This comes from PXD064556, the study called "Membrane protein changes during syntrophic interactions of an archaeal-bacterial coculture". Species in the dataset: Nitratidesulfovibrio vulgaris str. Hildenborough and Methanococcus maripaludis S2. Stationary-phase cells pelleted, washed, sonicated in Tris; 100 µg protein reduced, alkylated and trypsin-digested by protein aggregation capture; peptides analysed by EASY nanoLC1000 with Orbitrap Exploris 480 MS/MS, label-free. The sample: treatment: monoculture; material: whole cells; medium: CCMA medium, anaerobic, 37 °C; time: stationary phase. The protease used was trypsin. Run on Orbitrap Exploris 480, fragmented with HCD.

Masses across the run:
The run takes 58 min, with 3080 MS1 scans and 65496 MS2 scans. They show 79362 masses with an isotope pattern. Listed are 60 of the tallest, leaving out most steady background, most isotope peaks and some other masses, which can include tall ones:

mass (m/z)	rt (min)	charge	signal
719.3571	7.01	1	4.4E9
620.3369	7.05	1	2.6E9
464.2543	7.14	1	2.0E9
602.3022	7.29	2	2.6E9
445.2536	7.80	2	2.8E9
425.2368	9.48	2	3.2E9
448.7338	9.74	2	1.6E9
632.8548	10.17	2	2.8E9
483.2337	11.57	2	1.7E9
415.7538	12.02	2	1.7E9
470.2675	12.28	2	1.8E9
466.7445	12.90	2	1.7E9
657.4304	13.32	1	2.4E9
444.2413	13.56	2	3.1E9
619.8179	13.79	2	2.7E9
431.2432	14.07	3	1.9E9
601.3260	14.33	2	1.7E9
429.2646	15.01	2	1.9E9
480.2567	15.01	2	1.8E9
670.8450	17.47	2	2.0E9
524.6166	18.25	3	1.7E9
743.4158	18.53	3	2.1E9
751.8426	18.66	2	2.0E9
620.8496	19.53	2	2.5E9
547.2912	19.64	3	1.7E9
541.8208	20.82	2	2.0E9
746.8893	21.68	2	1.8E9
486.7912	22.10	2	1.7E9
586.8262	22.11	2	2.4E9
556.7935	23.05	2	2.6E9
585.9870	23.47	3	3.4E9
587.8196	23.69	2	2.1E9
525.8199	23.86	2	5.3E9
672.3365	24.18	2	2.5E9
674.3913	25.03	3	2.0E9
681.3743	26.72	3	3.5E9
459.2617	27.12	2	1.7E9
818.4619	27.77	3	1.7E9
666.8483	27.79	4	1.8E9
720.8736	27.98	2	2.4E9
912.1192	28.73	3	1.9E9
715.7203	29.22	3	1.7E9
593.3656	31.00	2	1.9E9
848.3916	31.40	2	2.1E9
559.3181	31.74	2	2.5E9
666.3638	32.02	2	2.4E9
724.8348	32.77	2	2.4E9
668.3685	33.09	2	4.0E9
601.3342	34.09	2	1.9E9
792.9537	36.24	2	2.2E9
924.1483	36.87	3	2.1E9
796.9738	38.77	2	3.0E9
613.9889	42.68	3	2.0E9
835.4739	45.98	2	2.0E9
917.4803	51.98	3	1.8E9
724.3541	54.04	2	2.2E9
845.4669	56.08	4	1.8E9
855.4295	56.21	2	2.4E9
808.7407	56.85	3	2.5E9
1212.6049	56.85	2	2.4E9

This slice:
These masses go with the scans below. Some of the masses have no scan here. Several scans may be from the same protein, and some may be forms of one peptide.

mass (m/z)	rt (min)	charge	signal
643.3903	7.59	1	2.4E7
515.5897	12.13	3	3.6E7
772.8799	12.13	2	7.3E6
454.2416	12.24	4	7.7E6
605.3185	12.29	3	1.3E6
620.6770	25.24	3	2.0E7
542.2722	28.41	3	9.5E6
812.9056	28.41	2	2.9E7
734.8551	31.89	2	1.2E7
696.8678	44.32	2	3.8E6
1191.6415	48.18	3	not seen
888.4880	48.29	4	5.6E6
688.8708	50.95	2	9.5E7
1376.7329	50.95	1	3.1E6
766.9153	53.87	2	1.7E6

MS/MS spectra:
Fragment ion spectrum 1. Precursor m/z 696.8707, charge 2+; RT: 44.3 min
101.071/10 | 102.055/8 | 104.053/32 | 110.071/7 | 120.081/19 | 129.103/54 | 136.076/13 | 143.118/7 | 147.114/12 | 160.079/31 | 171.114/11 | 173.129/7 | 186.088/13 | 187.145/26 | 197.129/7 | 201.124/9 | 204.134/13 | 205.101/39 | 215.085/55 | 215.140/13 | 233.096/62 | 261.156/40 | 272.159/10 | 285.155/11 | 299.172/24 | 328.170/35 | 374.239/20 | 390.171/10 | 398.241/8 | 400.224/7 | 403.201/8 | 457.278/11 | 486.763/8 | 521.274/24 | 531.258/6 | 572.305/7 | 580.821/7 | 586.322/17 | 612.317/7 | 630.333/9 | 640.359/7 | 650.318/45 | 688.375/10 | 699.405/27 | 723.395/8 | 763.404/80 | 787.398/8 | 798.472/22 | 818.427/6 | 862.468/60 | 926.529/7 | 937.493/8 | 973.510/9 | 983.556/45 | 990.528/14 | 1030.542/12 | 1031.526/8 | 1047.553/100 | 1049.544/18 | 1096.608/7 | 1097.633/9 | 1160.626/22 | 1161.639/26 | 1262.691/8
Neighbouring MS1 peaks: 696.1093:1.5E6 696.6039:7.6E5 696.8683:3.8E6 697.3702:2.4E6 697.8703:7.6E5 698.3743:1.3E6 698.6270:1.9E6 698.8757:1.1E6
What it could be:
1. MTIGQVLEM[Oxidation]IGGK [confident, 99%]
Protein: DNA-directed RNA polymerase subunit beta (rpoB1, Q6LXI9)
Matched peaks:
101.07 imm(Q)
102.06 imm(E)
104.05 imm(M)
129.10 y1-18
143.12 int IG-28
147.11 y1
171.11 int IG
186.09 int GQ
187.15 int TI-28
197.13 int TI-18
204.13 y2
205.10 a2
215.09 b2-18
215.14 int TI
233.10 b2
261.16 y3
272.16 int TIG
285.16 int GQV
299.17 int IGQ
328.17 b3-18
374.24 y4
390.17 int LEM[Oxidation]
398.24 int IGQV
403.20 b4
457.28 y5-64
486.76 y9-18^2+
521.27 y5
531.26 b5
572.31 y11-17^2+
580.82 y11^2+
586.32 y6-64
612.32 b6-18
630.33 b6
650.32 y6
699.41 y7-64
763.40 y7
798.47 y8-64
862.47 y8
926.53 y9-64
973.51 y9-17
983.56 y10-64
990.53 y9
1047.55 y10
1160.63 y11
1161.64 y11 iso1

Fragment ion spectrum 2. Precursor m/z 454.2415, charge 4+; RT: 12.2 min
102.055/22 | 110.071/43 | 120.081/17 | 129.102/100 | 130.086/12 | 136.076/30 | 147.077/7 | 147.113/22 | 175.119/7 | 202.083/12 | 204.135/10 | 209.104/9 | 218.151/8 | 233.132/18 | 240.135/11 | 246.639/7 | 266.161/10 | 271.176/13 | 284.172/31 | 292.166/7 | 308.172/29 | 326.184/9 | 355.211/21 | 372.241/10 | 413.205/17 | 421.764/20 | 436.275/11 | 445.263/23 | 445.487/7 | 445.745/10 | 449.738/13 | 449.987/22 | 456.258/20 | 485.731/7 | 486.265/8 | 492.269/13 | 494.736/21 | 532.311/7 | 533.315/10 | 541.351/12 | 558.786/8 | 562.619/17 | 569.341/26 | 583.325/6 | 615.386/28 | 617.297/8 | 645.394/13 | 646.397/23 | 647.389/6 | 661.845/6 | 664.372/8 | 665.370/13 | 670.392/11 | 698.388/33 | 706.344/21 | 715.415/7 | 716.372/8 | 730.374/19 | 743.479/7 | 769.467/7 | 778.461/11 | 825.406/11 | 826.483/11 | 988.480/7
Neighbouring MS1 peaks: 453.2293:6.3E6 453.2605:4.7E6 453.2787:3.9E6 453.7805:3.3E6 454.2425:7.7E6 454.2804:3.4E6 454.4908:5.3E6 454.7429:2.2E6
What it could be:
1. LREGLEKYGFEHHAK [confident, 99%]
Protein: DNA-directed RNA polymerase subunit beta (rpoB1, Q6LXI9)
Matched peaks:
102.06 imm(E)
110.07 imm(H)
120.08 imm(F)
129.10 y1-18
130.09 y1-17
136.08 imm(Y)
147.11 y1
209.10 int HA
218.15 y2
246.64 y4^2+
292.17 int KY
355.21 y3
413.21 y7^2+
449.74 p-18^4+
449.99 p-17^4+
456.26 b4
485.73 y8-18^2+
492.27 y4
494.74 y8^2+
541.35 a5
558.79 y9^2+
569.34 b5
661.85 b11^2+
670.39 a6
698.39 b6
730.37 b12^2+
825.41 y7
826.48 b7
988.48 y8

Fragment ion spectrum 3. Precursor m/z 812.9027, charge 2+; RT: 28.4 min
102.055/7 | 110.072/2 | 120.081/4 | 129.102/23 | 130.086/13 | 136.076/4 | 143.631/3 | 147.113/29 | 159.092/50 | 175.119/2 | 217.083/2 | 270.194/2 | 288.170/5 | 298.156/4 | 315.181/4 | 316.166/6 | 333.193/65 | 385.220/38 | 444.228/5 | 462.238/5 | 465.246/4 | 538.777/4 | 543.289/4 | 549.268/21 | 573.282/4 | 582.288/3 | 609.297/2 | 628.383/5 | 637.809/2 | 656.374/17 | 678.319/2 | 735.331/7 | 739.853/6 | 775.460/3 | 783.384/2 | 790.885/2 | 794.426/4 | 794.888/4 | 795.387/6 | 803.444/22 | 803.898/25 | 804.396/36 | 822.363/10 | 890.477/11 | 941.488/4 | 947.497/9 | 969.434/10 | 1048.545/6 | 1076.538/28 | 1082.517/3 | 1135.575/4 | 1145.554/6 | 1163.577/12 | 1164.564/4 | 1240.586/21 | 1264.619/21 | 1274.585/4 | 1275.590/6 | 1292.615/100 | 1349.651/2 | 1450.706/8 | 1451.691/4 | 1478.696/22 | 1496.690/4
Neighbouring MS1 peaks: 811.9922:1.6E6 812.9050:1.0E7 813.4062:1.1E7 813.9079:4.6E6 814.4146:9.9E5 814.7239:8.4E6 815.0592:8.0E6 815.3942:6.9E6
What it could be:
1. RIDGTIFSGESEWK [confident, 99%]
Protein: DNA-directed RNA polymerase subunit beta (rpoB1, Q6LXI9)
Matched peaks:
102.06 imm(E)
120.08 imm(F)
129.10 y1-18
130.09 y1-17
147.11 y1
159.09 imm(W)
217.08 int ES
270.19 b2
315.18 y2-18
316.17 y2-17
333.19 y2
385.22 b3
444.23 y3-18
462.24 y3
465.25 b9-18^2+
538.78 b10^2+
543.29 b5
549.27 y4
573.28 b11-18^2+
582.29 b11^2+
628.38 a6
637.81 b12-18^2+
656.37 b6
735.33 y6
739.85 b13^2+
803.44 b7
803.90 p-18^2+
804.40 p-17^2+
822.36 y7
890.48 b8
947.50 b9
969.43 y8
1048.55 a10
1076.54 b10
1082.52 y9
1135.58 a11
1145.55 b11-18
1163.58 b11
1240.59 y11
1264.62 a12
1275.59 b12-17
1292.62 b12
1450.71 a13
1478.70 b13

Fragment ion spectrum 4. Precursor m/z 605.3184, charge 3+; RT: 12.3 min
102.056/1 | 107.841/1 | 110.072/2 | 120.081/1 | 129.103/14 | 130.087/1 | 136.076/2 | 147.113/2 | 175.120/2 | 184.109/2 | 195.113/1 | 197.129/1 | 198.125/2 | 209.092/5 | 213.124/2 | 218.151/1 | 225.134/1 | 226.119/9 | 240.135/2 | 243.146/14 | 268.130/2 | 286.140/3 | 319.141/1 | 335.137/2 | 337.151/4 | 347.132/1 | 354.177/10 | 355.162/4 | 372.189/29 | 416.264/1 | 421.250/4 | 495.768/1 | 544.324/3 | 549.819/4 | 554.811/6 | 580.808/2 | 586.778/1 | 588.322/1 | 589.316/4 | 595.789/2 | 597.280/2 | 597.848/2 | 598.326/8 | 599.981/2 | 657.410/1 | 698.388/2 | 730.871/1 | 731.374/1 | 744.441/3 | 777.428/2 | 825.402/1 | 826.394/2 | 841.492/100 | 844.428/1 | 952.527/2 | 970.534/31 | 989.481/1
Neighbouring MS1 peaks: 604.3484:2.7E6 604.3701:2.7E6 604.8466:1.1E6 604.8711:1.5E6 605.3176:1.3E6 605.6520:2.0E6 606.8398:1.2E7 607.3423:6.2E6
Same neutral mass as scan 2, at another charge and at about the same time. Recurring here: that scan's b6, y1, y2 and y7.
What it could be:
1. LREGLEKYGFEHHAK [fairly confident, 90%]
Protein: DNA-directed RNA polymerase subunit beta (rpoB1, Q6LXI9)
Matched peaks:
102.06 imm(E)
110.07 imm(H)
120.08 imm(F)
129.10 y1-18
130.09 y1-17
136.08 imm(Y)
147.11 y1
218.15 y2
588.32 b10-18^2+
698.39 b6
825.40 y7

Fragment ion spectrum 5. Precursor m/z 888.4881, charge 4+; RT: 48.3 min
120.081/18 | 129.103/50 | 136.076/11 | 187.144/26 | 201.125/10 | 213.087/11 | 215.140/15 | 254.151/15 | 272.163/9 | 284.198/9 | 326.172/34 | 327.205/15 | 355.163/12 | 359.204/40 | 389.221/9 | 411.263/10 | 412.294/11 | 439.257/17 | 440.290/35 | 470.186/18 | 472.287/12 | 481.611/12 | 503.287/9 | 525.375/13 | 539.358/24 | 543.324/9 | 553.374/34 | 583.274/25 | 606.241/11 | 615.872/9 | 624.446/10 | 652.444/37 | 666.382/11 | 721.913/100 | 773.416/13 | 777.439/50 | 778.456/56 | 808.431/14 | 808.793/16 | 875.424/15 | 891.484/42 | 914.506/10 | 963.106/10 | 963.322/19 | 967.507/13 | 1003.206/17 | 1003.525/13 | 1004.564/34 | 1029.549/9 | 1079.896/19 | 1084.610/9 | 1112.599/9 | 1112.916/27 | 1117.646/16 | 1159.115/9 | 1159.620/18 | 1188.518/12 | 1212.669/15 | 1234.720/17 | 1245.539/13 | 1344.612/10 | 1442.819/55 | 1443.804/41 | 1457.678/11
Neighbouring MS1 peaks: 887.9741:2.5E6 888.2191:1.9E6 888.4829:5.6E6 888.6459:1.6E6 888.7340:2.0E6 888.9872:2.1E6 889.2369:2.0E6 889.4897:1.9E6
What it could be:
1. GVIGLIVPQEDLPYTEDGVIPDLIINPHAIPSR [fairly confident, 90%]
Protein: DNA-directed RNA polymerase subunit beta (rpoB1, Q6LXI9)
Matched peaks:
129.10 a2
136.08 imm(Y)
213.09 int PD
272.16 y5^2+
284.20 int IGL
326.17 int DLP
327.21 b4
355.16 int PQE
359.20 y3
389.22 y7^2+
412.29 a5
439.26 int IPDL
440.29 b5
470.19 int PQED
472.29 y4
481.61 y13^3+
525.38 a6
543.32 y5
553.37 b6
583.27 int PQEDL
606.24 int PYTED
615.87 y11^2+
624.45 a7
652.44 b7
666.38 int PDLIIN
721.91 y13^2+
777.44 y7
778.46 y14^2+
891.48 y8
1004.56 y9
1117.65 y10
1159.12 y21^2+
1159.62 y21^2+ iso1
1234.72 b12
1442.82 y13

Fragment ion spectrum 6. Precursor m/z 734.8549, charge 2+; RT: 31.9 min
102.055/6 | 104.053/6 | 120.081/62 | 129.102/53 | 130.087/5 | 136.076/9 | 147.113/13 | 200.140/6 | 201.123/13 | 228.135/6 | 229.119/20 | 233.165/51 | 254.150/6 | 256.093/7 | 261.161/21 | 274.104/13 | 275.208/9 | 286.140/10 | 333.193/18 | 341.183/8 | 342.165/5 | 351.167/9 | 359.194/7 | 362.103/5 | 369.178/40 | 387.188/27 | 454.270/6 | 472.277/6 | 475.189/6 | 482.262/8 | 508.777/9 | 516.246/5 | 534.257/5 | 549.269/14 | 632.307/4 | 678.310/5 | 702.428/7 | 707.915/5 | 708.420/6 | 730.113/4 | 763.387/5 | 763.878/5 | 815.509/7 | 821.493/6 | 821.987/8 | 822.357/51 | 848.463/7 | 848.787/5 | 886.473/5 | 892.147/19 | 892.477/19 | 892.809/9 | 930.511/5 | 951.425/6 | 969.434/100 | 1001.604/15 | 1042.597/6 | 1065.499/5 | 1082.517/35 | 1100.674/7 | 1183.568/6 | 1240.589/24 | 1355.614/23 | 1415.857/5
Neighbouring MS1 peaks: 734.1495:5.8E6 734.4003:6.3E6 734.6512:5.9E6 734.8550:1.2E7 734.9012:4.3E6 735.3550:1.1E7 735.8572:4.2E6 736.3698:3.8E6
Against scan 3, the neutral mass is about 156.10 Da lighter. Recurring here: that scan's y1, y2, y4, y7, y8, y9 and y11. Shifted by that mass: that scan's b3 to 229.12 (b2 here), b5 to 387.19 (b4 here).
What it could be:
1. IDGTIFSGESEWK [confident, 99%]
Protein: DNA-directed RNA polymerase subunit beta (rpoB1, Q6LXI9)
Matched peaks:
102.06 imm(E)
120.08 imm(F)
129.10 y1-18
130.09 y1-17
147.11 y1
201.12 a2
229.12 b2
233.17 int IF-28
256.09 int DGT-18
261.16 int IF
274.10 int DGT
286.14 b3
333.19 y2
359.19 a4
369.18 b4-18
387.19 b4
482.26 b5-18
549.27 y4
678.31 y5
822.36 y7
951.43 y8-18
969.43 y8
1065.50 y9-17
1082.52 y9
1183.57 y10
1240.59 y11
1355.61 y12

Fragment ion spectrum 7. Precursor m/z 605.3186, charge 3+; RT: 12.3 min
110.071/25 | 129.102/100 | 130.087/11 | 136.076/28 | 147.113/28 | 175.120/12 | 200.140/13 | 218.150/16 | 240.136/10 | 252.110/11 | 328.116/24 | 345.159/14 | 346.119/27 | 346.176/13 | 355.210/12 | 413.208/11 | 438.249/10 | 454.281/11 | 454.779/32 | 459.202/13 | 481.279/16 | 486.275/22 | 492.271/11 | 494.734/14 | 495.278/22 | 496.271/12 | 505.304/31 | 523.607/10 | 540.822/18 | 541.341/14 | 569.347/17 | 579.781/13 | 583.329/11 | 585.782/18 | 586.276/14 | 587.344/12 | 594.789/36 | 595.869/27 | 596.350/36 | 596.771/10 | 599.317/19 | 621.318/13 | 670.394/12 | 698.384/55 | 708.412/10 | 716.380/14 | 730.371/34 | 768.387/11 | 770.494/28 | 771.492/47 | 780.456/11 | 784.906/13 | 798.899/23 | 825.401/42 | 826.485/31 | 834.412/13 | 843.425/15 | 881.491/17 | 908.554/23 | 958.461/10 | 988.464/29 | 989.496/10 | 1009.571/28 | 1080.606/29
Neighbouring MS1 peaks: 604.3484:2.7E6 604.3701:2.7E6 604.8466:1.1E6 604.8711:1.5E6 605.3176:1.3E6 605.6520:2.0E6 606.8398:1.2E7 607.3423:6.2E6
Same precursor as scan 4 and at about the same time. Recurring here: scan 4's b6, y1, y2 and y7.
What it could be:
1. LREGLEKYGFEHHAK [confident, 99%]
Protein: DNA-directed RNA polymerase subunit beta (rpoB1, Q6LXI9)
Matched peaks:
110.07 imm(H)
129.10 y1-18
130.09 y1-17
136.08 imm(Y)
147.11 y1
200.14 y2-18
218.15 y2
355.21 y3
413.21 y7^2+
438.25 b4-18
486.28 b8-18^2+
492.27 y4
494.73 y8^2+
495.28 b8^2+
569.35 b5
599.32 p-18^3+
621.32 y5
670.39 a6
698.38 b6
730.37 b12^2+
768.39 y6
798.90 b13^2+
825.40 y7
826.49 b7
834.41 b14^2+
988.46 y8

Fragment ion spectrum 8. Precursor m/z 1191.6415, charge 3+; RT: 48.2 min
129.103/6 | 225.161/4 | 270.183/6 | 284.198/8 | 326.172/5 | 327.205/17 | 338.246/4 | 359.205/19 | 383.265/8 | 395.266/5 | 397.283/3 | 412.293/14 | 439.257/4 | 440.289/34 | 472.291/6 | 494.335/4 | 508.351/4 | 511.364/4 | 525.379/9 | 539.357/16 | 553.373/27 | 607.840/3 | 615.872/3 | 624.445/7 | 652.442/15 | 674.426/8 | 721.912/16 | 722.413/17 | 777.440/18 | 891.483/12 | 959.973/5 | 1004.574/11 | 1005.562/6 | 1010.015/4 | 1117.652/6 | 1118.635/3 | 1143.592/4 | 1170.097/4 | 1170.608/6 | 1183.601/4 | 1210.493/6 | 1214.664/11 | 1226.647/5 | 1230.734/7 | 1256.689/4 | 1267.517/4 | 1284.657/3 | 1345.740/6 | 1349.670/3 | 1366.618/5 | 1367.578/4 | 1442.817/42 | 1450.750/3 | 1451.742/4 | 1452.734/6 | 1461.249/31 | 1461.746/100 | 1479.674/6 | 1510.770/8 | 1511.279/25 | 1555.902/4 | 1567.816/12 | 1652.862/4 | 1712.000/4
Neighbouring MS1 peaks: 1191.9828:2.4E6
Against scan 5, the neutral mass is about 21.98 Da heavier. Shared peaks include scan 5's y4, y7, y8, y9, y10, y11^2+, y13 and y13^2+. Moved by the same mass, divided by the ion's charge: that scan's y21^2+ to 1170.10.
What it could be:
1. GVIGLIVPQEDLPYTEDGVIPDLIINPHAIPSR and a sodium ion in place of a proton (+21.982 Da), position not fixed by the fragments [fairly confident, 90%]
Protein: DNA-directed RNA polymerase subunit beta (rpoB1, Q6LXI9)
Matched peaks:
129.10 a2
270.18 b3
284.20 int IGL
326.17 int DLP
327.21 b4
359.21 y3
383.27 int VIGL
397.28 int IGLI
412.29 a5
439.26 int IPDL
440.29 b5
472.29 y4
525.38 a6
553.37 b6
615.87 y11^2+
624.45 a7
652.44 b7
721.91 y13^2+
722.41 y13^2+ iso1
777.44 y7
891.48 y8
1004.57 y9
1117.65 y10
1170.10 y21^2+
1170.61 y21^2+ iso1
1226.65 y22^2+
1230.73 y11
1442.82 y13
1452.73 y26-17^2+
1461.25 y26^2+
1461.75 y26^2+ iso1
1510.77 y27^2+
1511.28 y27^2+ iso1
1555.90 y14
1712.00 y16

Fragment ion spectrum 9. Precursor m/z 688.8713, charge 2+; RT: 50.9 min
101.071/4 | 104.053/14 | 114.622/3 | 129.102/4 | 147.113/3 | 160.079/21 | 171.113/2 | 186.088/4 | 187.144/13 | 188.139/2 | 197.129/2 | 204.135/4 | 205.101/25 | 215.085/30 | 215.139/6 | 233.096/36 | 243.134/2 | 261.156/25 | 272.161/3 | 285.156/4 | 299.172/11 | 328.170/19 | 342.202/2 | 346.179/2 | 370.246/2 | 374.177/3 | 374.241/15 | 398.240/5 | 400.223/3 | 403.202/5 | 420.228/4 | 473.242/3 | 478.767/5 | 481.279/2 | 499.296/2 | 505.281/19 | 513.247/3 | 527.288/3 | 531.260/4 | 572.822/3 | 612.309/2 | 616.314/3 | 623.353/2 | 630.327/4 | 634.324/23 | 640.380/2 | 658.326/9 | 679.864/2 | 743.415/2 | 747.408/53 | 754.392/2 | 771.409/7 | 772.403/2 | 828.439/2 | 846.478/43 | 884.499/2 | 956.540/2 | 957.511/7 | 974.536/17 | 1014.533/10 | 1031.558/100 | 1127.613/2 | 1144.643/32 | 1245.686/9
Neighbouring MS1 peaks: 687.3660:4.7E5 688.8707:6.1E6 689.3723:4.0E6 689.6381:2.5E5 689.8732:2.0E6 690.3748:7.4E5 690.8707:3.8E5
Relative to scan 1, this peptide measures about 16.00 Da lighter. Shared peaks include that scan's b2, b4, b5, b6, y1, y2, y3 and y4. Moved by the same mass: that scan's y5 to 505.28, y6 to 634.32, y7 to 747.41, y8 to 846.48, y9 to 974.54.
What it could be:
1. MTIGQVLEMIGGK [confident, 99%]
Protein: DNA-directed RNA polymerase subunit beta (rpoB1, Q6LXI9)
Matched peaks:
101.07 imm(Q)
104.05 imm(M)
129.10 y1-18
147.11 y1
171.11 int IG
186.09 int GQ
187.14 int TI-28
197.13 int TI-18
204.14 y2
205.10 a2
215.09 b2-18
215.14 int TI
233.10 b2
243.13 int LE
261.16 y3
272.16 int TIG
285.16 int GQV
299.17 int IGQ
328.17 b3-18
342.20 int VLE
346.18 b3
374.18 int LEM
374.24 y4
398.24 int IGQV
400.22 int TIGQ
403.20 b4
473.24 int VLEM
478.77 y9-18^2+
505.28 y5
513.25 b5-18
531.26 b5
572.82 y11^2+
616.31 y6-18
623.35 y12^2+
630.33 b6
634.32 y6
679.86 p-18^2+
743.42 b7
747.41 y7
846.48 y8
957.51 y9-17
974.54 y9
1014.53 y10-17
1031.56 y10
1127.61 y11-17
1144.64 y11
1245.69 y12

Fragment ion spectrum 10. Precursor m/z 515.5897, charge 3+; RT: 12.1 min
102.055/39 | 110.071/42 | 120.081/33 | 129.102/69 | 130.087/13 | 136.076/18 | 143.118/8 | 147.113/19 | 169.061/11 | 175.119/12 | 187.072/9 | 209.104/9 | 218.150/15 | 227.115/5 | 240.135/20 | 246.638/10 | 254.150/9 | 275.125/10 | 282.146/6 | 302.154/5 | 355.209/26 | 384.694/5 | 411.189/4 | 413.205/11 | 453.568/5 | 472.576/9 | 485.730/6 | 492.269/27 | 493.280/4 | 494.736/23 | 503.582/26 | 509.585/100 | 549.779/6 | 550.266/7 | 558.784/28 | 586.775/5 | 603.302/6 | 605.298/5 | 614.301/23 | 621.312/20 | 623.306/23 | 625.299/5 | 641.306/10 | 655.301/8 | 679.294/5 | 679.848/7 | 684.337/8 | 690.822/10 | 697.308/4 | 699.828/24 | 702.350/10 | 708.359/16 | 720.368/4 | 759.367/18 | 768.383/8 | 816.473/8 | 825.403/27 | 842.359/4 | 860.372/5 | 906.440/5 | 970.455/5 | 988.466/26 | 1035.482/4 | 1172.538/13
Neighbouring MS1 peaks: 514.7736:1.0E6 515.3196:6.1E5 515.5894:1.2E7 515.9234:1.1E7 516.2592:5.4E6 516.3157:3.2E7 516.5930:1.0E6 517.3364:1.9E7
Against scan 4, this peptide measures about 269.19 Da lighter. The peaks in common include scan 4's y1, y2 and y7.
What it could be:
1. EGLEKYGFEHHAK [confident, 99%]
Protein: DNA-directed RNA polymerase subunit beta (rpoB1, Q6LXI9)
Matched peaks:
102.06 a1
110.07 imm(H)
120.08 imm(F)
129.10 y1-18
130.09 y1-17
136.08 imm(Y)
147.11 y1
169.06 b2-18
187.07 b2
209.10 int HA
218.15 y2
246.64 y4^2+
275.13 int HH
282.15 b3-18
302.15 y5-18^2+
355.21 y3
384.69 y6^2+
411.19 b4-18
413.21 y7^2+
453.57 y11^3+
472.58 y12^3+
485.73 y8-18^2+
492.27 y4
494.74 y8^2+
509.59 p-18^3+
549.78 y9-18^2+
550.27 y9-17^2+
558.78 y9^2+
586.78 b10-18^2+
603.30 y5-18
614.30 y10-18^2+
621.31 y5
623.31 y10^2+
655.30 b11-18^2+
679.85 y11^2+
690.82 b12-18^2+
699.83 b12^2+
702.35 b6-18
708.36 y12^2+
759.37 b7-18
768.38 y6
825.40 y7
906.44 b8-18
970.46 y8-18
988.47 y8
1035.48 b9-18
1172.54 b10-18

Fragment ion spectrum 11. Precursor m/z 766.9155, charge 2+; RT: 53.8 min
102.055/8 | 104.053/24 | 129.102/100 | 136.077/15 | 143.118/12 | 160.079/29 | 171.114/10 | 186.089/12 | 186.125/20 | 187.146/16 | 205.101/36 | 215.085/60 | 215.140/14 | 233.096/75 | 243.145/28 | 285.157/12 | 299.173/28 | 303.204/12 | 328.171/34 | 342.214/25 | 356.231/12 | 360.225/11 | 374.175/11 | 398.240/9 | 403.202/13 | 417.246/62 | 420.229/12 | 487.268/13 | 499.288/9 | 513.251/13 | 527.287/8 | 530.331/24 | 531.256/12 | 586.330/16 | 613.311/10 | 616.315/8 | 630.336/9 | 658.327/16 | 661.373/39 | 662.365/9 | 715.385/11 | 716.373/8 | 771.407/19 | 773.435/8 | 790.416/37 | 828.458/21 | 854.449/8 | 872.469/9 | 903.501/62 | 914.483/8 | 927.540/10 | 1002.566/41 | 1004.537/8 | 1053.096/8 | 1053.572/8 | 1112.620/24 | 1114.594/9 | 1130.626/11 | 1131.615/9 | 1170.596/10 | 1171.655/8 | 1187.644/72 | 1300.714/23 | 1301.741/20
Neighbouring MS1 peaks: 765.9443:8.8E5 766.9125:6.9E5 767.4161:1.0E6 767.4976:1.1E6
Relative to scan 9, this peptide measures about 156.09 Da heavier. The peaks in common include that scan's b2, b4, b5 and b6. Shifted by that mass: scan 9's y1 to 303.20 (y3 here), y2 to 360.23 (y4 here), y3 to 417.25 (y5 here), y4 to 530.33 (y6 here), y5 to 661.37 (y7 here).
What it could be:
1. MTIGQVLEMIGGKVG [confident, 99%]
Protein: DNA-directed RNA polymerase subunit beta (rpoB1, Q6LXI9)
Matched peaks:
102.06 imm(E)
104.05 imm(M)
143.12 int IG-28
171.11 int IG
186.09 int GQ
186.13 int GK
187.15 int TI-28
205.10 a2
215.09 b2-18
215.14 int TI
233.10 b2
243.15 int GGK
285.16 int GQV
299.17 int IGQ
303.20 y3
328.17 b3-18
342.21 y4-18
356.23 int IGGK
360.23 y4
374.18 int LEM
398.24 int IGQV
403.20 b4
417.25 y5
513.25 b5-18
530.33 y6
531.26 b5
630.34 b6
661.37 y7
790.42 y8
854.45 b8-18
903.50 y9
1002.57 y10
1112.62 y11-18
1130.63 y11
1187.64 y12

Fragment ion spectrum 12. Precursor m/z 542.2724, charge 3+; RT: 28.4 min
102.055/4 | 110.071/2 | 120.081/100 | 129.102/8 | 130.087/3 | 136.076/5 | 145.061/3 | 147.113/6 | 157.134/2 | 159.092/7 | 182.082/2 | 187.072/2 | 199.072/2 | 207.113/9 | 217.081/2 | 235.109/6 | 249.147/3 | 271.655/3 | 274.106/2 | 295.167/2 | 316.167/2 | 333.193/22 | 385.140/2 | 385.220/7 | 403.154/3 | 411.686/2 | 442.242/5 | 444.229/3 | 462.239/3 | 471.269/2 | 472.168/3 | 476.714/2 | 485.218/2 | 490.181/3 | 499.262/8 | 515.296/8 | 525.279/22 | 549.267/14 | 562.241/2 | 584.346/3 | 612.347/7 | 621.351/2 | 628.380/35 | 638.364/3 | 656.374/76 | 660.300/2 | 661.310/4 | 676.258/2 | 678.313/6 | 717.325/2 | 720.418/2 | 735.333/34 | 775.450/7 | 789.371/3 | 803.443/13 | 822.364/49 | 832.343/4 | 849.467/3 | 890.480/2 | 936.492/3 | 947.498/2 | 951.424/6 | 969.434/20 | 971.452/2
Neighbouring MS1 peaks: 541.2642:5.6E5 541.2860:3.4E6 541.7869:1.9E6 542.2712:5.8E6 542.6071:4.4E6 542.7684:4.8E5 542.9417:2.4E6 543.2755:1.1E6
Same neutral mass as scan 3, at another charge and at about the same time. The peaks in common include scan 3's b9, y1, y2, y3, y4, y6, y7 and y8.
What it could be:
1. RIDGTIFSGESEWK [confident, 99%]
Protein: DNA-directed RNA polymerase subunit beta (rpoB1, Q6LXI9)
Matched peaks:
102.06 imm(E)
120.08 imm(F)
129.10 y1-18
130.09 y1-17
145.06 int SG
147.11 y1
159.09 imm(W)
187.07 int GE
199.07 int ES-18
207.11 int FS-28
217.08 int ES
235.11 int FS
274.11 int DGT
316.17 y2-17
333.19 y2
385.22 b3
411.69 y7^2+
442.24 b4
444.23 y3-18
462.24 y3
485.22 y8^2+
525.28 b5-18
549.27 y4
628.38 a6
638.36 b6-18
656.37 b6
660.30 y5-18
678.31 y5
717.33 y6-18
735.33 y6
775.45 a7
803.44 b7
822.36 y7
890.48 b8
947.50 b9
951.42 y8-18
969.43 y8

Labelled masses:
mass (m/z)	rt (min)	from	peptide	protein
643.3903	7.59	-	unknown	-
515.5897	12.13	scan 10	EGLEKYGFEHHAK	rpoB1
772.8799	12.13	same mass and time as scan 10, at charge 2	EGLEKYGFEHHAK	rpoB1
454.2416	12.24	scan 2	LREGLEKYGFEHHAK	rpoB1
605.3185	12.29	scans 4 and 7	LREGLEKYGFEHHAK	rpoB1
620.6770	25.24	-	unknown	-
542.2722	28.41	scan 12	RIDGTIFSGESEWK	rpoB1
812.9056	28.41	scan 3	RIDGTIFSGESEWK	rpoB1
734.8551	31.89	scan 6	IDGTIFSGESEWK	rpoB1
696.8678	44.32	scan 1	MTIGQVLEM[Oxidation]IGGK	rpoB1
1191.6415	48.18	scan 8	GVIGLIVPQEDLPYTEDGVIPDLIINPHAIPSR + a sodium ion in place of a proton (+21.982 Da) (site open)	rpoB1
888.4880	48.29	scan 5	GVIGLIVPQEDLPYTEDGVIPDLIINPHAIPSR	rpoB1
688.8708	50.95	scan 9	MTIGQVLEMIGGK	rpoB1
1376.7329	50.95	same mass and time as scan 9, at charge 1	MTIGQVLEMIGGK	rpoB1
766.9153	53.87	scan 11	MTIGQVLEMIGGKVG	rpoB1

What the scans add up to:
- Scans 1, 2, 3, 4, 5, 6, 7, 8, 9, 10, 11 and 12: 7 peptides of DNA-directed RNA polymerase subunit beta (rpoB1, Q6LXI9). These scans cover residues 372-419 and 425-453 of its 611 residues.